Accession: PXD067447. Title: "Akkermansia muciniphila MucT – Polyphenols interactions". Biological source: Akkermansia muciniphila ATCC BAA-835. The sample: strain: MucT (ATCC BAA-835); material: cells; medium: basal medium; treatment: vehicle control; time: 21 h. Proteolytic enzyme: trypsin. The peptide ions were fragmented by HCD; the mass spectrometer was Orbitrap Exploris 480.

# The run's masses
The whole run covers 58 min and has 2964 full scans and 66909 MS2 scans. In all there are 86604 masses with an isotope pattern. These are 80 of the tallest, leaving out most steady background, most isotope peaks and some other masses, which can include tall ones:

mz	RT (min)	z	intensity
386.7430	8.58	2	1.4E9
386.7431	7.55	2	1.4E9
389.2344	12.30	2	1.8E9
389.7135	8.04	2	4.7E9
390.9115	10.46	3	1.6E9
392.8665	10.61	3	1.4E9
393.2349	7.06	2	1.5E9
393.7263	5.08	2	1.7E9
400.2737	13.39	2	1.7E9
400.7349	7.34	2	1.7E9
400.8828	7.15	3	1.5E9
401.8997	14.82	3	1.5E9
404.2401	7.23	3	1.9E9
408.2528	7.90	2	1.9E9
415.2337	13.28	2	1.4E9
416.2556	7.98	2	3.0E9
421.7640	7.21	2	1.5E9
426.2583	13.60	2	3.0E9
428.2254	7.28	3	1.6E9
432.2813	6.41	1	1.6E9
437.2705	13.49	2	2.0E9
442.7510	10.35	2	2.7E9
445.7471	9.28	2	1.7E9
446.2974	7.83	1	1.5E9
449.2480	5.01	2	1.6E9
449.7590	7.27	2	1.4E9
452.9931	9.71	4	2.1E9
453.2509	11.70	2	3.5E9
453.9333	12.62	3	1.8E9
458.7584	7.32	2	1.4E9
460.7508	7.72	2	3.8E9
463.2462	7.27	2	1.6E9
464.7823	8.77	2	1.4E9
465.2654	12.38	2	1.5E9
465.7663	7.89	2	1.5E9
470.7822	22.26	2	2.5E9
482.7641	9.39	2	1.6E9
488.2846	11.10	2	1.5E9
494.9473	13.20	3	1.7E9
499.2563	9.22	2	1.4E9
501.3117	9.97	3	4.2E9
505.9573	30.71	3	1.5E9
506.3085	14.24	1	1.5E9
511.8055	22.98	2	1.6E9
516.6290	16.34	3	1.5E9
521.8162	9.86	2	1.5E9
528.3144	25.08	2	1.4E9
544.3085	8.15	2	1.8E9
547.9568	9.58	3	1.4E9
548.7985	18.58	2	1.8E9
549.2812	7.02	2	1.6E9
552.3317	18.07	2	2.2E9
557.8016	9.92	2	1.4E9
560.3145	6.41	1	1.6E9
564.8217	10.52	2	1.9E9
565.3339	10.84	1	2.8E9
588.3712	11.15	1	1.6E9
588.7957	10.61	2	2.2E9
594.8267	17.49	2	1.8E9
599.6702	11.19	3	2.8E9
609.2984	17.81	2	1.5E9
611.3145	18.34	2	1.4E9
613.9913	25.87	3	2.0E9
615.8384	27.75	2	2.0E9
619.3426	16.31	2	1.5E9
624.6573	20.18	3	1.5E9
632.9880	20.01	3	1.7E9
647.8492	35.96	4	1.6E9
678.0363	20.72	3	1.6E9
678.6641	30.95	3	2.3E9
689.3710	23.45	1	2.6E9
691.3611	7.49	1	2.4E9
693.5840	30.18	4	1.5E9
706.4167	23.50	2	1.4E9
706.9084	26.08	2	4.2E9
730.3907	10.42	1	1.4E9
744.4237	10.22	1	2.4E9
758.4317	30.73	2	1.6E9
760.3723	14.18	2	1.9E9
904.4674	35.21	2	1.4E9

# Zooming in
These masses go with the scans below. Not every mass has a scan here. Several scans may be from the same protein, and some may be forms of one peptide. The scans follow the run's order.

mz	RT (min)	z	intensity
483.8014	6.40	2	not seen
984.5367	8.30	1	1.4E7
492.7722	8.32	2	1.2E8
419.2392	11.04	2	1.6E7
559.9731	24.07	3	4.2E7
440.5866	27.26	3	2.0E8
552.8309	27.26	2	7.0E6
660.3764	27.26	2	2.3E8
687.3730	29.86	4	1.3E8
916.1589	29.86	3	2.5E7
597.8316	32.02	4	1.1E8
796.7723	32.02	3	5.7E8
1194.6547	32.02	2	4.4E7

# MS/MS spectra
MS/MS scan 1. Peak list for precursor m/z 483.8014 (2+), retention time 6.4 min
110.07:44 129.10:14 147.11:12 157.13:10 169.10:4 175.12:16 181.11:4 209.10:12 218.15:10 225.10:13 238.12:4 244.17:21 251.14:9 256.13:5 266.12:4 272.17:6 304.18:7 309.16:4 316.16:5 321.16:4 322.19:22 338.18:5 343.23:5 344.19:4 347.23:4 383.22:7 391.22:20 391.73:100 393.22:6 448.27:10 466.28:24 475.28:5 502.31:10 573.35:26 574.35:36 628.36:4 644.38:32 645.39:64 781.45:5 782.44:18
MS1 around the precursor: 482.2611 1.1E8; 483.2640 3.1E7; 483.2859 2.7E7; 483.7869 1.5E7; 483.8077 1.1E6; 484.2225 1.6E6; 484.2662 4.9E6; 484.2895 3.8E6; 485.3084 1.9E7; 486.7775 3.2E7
Peak assignments: 147.11 is y1 +K; 129.10 is y1-H2O; 475.28 is precursor-NH3^2
Putative peptide: KPGRPGARK, toss-up, 40%

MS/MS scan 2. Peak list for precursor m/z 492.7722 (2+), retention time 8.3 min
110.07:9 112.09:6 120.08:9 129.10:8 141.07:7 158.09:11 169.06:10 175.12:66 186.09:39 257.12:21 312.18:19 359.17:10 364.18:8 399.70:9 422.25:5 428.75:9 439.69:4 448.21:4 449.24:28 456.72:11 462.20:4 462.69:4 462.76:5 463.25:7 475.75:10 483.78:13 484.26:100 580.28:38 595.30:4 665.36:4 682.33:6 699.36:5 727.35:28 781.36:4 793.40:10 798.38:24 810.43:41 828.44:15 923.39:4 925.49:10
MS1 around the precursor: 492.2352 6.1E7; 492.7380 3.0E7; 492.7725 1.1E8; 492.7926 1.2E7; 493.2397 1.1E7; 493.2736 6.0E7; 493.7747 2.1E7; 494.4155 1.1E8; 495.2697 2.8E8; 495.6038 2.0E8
Peak assignments: 175.12 is y1 +R; 665.36 is y5; 828.44 is y6 +Y; 595.30 is b4; 682.33 is b5 +S; 810.43 is b6 +K; 158.09 is y1-NH3; 793.40 is b6-NH3; 483.78 is precursor-H2O^2; 484.26 is precursor-NH3^2; 112.09 is imm R-NH3; 120.08 is imm F
Putative peptide: RYQFSKR, near certain, 99%
Likely interfering peptide: ANAFMHHR, 2+, precursor 492.24. Ions: 186.09 is b2; 257.12 is b3; 312.18 is y2; 449.24 is y3; 580.28 is y4; 727.35 is y5; 798.38 is y6

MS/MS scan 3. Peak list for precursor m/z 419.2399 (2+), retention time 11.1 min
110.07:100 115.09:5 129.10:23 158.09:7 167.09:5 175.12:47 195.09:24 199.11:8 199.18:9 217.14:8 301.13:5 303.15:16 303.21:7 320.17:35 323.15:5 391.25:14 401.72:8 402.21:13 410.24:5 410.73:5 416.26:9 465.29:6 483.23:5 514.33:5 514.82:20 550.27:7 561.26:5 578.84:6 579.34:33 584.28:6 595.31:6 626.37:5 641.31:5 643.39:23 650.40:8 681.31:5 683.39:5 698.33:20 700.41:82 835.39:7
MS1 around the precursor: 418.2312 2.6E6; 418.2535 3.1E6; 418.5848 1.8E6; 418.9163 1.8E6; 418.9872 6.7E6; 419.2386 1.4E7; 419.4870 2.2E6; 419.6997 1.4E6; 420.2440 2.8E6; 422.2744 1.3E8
Peak assignments: 175.12 is y1 +R; 416.26 is y4 +GAI; 643.39 is y6 +QV; 700.41 is y7 +G; 195.09 is b2 +HG; 323.15 is b3 +Q; 550.27 is b6 +VGA; 158.09 is y1-NH3; 167.09 is a2; 410.73 is precursor-NH3^2; 110.07 is imm H
Putative peptide: HGQVGAIR, near certain, 99%

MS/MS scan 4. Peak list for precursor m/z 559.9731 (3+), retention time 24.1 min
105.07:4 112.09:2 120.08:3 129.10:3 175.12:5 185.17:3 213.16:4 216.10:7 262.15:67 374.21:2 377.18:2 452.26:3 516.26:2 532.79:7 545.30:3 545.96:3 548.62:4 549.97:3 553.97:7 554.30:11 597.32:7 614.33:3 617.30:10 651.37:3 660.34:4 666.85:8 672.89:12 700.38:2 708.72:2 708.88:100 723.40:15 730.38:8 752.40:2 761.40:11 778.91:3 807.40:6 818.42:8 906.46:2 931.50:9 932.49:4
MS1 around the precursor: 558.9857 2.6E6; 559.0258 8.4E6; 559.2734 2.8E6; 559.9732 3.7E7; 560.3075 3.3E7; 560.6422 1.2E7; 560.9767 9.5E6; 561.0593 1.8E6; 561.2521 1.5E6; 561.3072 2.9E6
Peak assignments: 175.12 is y1 +R; 262.15 is y2 +S; 377.18 is y3 +D; 374.21 is y6^2 +LTR; 532.79 is y9^2 +FGL; 597.32 is y10^2 +E; 216.10 is b2 +SQ; 614.33 is b5 +LRE; 761.40 is b6 +F; 818.42 is b7 +G; 931.50 is b8 +L; 651.37 is b11^2 +LTR; 708.88 is b12^2 +D; 752.40 is b13^2 +S; 516.26 is y4-NH3; 617.30 is y5-NH3; 730.38 is y6-NH3; 666.85 is y11-NH3^2; 723.40 is y12-NH3^2; 553.97 is precursor-H2O^3; 554.30 is precursor-NH3^3; 112.09 is imm R-NH3; 120.08 is imm F
Putative peptide: SQLREFGLLTRDSR, near certain, 99%

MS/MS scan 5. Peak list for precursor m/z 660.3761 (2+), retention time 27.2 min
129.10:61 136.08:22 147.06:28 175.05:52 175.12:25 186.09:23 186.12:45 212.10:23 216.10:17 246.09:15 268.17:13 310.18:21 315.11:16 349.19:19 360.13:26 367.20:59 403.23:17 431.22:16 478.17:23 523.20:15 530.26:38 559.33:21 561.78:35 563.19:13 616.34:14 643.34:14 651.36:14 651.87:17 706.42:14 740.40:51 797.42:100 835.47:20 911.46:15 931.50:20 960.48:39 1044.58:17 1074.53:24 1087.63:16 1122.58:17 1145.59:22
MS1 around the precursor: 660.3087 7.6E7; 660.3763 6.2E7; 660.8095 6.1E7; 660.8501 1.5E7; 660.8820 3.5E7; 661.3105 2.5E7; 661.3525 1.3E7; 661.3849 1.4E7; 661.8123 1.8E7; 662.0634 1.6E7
Compared with scan 4, the neutral mass is about 358.16 Da lighter. The peaks in common include that scan's b2, b8 and y1.
Peak assignments: 175.12 is y1 +R; 706.42 is y6; 835.47 is y7 +E; 216.10 is b2 +SQ; 931.50 is b8; 1044.58 is b9 +L; 1087.63 is y9-NH3; 651.36 is precursor-H2O^2; 651.87 is precursor-NH3^2
Putative peptide: SQLREFGLLTR, near certain, 99%
Likely interfering peptide: ACANYGPLYGKY, 2+, precursor 660.31. Ions: 175.05 is b2; 246.09 is b3; 310.18 is y2; 360.13 is b4; 367.20 is y3; 523.20 is b5; 530.26 is y4; 643.34 is y5; 740.40 is y6; 797.42 is y7; 960.48 is y8; 1074.53 is y9

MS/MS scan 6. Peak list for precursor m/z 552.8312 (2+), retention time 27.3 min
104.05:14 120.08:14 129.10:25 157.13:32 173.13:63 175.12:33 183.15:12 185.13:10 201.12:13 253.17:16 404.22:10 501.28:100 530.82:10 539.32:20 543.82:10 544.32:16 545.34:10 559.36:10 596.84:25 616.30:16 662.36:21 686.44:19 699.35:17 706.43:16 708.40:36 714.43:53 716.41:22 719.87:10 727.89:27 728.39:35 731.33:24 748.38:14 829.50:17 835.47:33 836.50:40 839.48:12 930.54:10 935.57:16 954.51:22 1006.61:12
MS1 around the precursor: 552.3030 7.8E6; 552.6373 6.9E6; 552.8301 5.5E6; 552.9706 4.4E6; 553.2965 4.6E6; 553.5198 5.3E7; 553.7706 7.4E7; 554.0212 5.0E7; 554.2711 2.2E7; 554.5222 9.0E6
Relative to scan 5, the neutral mass is about 215.09 Da lighter. The two peak together, so the shorter may have broken off the longer in the ion source. The peaks in common include scan 5's y1, y6 and y7. Moved by the same mass: that scan's b8 to 716.41 (b6 here), b9 to 829.50 (b7 here).
Peak assignments: 175.12 is y1 +R; 559.36 is y5; 706.43 is y6 +F; 835.47 is y7 +E; 716.41 is b6; 829.50 is b7 +L; 930.54 is b8 +T; 253.17 is b2-NH3; 543.82 is precursor-H2O^2; 544.32 is precursor-NH3^2; 120.08 is imm F
Putative peptide: LREFGLLTR, near certain, 99%

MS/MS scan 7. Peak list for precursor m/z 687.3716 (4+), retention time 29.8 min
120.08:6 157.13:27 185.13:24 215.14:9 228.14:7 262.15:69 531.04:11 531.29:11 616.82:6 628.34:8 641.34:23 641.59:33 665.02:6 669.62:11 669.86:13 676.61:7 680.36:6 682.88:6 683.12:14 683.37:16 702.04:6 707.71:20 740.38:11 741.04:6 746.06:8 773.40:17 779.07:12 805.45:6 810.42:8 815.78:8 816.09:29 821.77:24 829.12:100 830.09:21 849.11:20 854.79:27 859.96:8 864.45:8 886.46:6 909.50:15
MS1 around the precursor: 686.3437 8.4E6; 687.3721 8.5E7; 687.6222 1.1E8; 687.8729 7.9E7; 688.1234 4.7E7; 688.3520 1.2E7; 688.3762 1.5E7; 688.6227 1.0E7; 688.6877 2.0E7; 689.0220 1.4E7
Peak assignments: 262.15 is y2 +SR; 707.71 is y18^3; 746.06 is y19^3 +D; 779.07 is y20^3 +V; 821.77 is y21^3 +Q; 854.79 is y22^3 +V; 641.34 is y22^4; 669.62 is y23^4 +L; 185.13 is b2 +AL; 829.12 is b22^3; 157.13 is a2; 682.88 is precursor-H2O^4; 683.12 is precursor-NH3^4; 215.14 is int LT; 228.14 is int VQ; 120.08 is imm F; 641.59 is y22^4+i; 669.86 is y23^4+i; 683.37 is precursor-NH3^4+i
Putative peptide: ALVQVDEASRSQLREFGLLTRDSR, very likely, 90%

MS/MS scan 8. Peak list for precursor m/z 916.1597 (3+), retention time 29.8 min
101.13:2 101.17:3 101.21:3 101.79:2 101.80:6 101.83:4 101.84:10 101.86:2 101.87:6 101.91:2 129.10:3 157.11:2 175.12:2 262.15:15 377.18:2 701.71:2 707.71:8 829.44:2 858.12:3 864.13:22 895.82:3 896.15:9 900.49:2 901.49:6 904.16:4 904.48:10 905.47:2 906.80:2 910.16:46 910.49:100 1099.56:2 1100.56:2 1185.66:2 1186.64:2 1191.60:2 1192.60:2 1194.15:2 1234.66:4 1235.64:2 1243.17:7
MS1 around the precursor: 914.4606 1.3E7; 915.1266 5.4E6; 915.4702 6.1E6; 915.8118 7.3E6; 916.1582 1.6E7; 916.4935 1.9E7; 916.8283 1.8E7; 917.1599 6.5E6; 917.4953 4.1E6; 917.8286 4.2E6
Compared with scan 4, this peptide measures about 1068.56 Da heavier. Shared peaks include that scan's y1, y2 and y3. Shifted by that mass, divided by the ion's charge: scan 4's b12^2 to 1243.17 (b22^2 here).
Peak assignments: 175.12 is y1 +R; 262.15 is y2 +S; 377.18 is y3 +D; 1243.17 is b22^2; 157.11 is y1-H2O; 900.49 is y8-NH3; 1234.66 is b22-NH3^2; 910.16 is precursor-H2O^3; 910.49 is precursor-NH3^3
Putative peptide: ALVQVDEASRSQLREFGLLTRDSR, toss-up, 60%

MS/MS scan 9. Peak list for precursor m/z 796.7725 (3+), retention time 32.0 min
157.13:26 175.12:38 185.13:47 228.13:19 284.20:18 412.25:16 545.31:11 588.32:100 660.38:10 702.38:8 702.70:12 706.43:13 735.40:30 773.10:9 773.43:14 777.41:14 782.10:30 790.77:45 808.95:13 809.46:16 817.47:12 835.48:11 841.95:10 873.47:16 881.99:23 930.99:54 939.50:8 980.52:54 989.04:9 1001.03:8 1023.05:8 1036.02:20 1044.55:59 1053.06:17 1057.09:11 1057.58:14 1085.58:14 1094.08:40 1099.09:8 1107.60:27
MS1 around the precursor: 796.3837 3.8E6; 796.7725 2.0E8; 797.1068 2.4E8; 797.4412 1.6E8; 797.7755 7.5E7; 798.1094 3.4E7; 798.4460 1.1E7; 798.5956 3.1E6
Relative to scan 7, the neutral mass is about 358.16 Da lighter. The peaks in common include that scan's b2. Shifted by that mass, divided by the ion's charge: that scan's y21^3 to 702.38 (y18^3 here), y22^3 to 735.40 (y19^3 here).
Peak assignments: 175.12 is y1 +R; 706.43 is y6; 835.48 is y7 +E; 660.38 is y11^2; 817.47 is y14^2 +ASR; 881.99 is y15^2 +E; 939.50 is y16^2 +D; 989.04 is y17^2 +V; 1053.06 is y18^2 +Q; 702.38 is y18^3; 735.40 is y19^3 +V; 185.13 is b2 +AL; 284.20 is b3 +V; 412.25 is b4 +Q; 777.41 is b14^2; 841.95 is b15^2 +E; 1057.09 is b19^2; 1107.60 is b20^2 +T; 773.43 is y13-NH3^2; 808.95 is y14-NH3^2; 873.47 is y15-NH3^2; 930.99 is y16-NH3^2; 980.52 is y17-NH3^2; 1044.55 is y18-NH3^2; 1094.08 is y19-NH3^2; 1099.09 is b20-NH3^2; 157.13 is a2; 790.77 is precursor-H2O^3; 228.13 is int VQ
Putative peptide: ALVQVDEASRSQLREFGLLTR, near certain, 99%

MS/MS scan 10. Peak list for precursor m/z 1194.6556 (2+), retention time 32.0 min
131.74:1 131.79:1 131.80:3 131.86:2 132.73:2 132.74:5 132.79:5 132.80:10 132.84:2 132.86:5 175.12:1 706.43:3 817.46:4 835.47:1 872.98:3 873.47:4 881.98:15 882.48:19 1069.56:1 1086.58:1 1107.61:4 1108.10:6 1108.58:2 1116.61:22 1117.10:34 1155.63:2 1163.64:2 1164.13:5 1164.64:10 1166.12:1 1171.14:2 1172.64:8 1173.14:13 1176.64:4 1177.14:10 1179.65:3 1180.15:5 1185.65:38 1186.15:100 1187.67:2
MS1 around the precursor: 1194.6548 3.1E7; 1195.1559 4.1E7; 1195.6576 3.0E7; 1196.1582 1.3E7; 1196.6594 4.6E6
The same neutral mass as scan 9, at another charge and at about the same time. Shared peaks include scan 9's b20^2, y1, y6, y7, y14^2 and y15^2.
Peak assignments: 175.12 is y1 +R; 706.43 is y6; 835.47 is y7 +E; 817.46 is y14^2; 881.98 is y15^2 +E; 1069.56 is b10; 1107.61 is b20^2; 872.98 is y15-H2O^2; 873.47 is y15-NH3^2; 1185.65 is precursor-H2O^2; 1186.15 is precursor-NH3^2; 882.48 is y15^2+i
Putative peptide: ALVQVDEASRSQLREFGLLTR, very likely, 90%

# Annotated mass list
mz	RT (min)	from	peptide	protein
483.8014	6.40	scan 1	KPGRPGARK (only a guess)	rpsI, if the peptide is right
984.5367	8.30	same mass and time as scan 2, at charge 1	RYQFSKR	rpsI
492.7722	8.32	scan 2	RYQFSKR	rpsI
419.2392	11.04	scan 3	HGQVGAIR	rpsI
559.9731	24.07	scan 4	SQLREFGLLTRDSR	rpsI
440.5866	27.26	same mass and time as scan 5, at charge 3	SQLREFGLLTR	rpsI
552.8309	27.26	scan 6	LREFGLLTR	rpsI
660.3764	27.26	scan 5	SQLREFGLLTR	rpsI
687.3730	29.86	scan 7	ALVQVDEASRSQLREFGLLTRDSR	rpsI
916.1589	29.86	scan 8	ALVQVDEASRSQLREFGLLTRDSR (uncertain)	rpsI, if the peptide is right
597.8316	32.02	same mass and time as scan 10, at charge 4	ALVQVDEASRSQLREFGLLTR	rpsI
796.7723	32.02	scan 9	ALVQVDEASRSQLREFGLLTR	rpsI
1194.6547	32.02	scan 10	ALVQVDEASRSQLREFGLLTR	rpsI

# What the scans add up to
- Scans 2, 3, 4, 5, 6, 7, 9 and 10: 7 peptides of Small ribosomal subunit protein uS9 (rpsI, B2URH5). These scans cover residues 74-81, 87-110 and 125-131 of its 131 residues. Scans 1 and 8 may belong here too.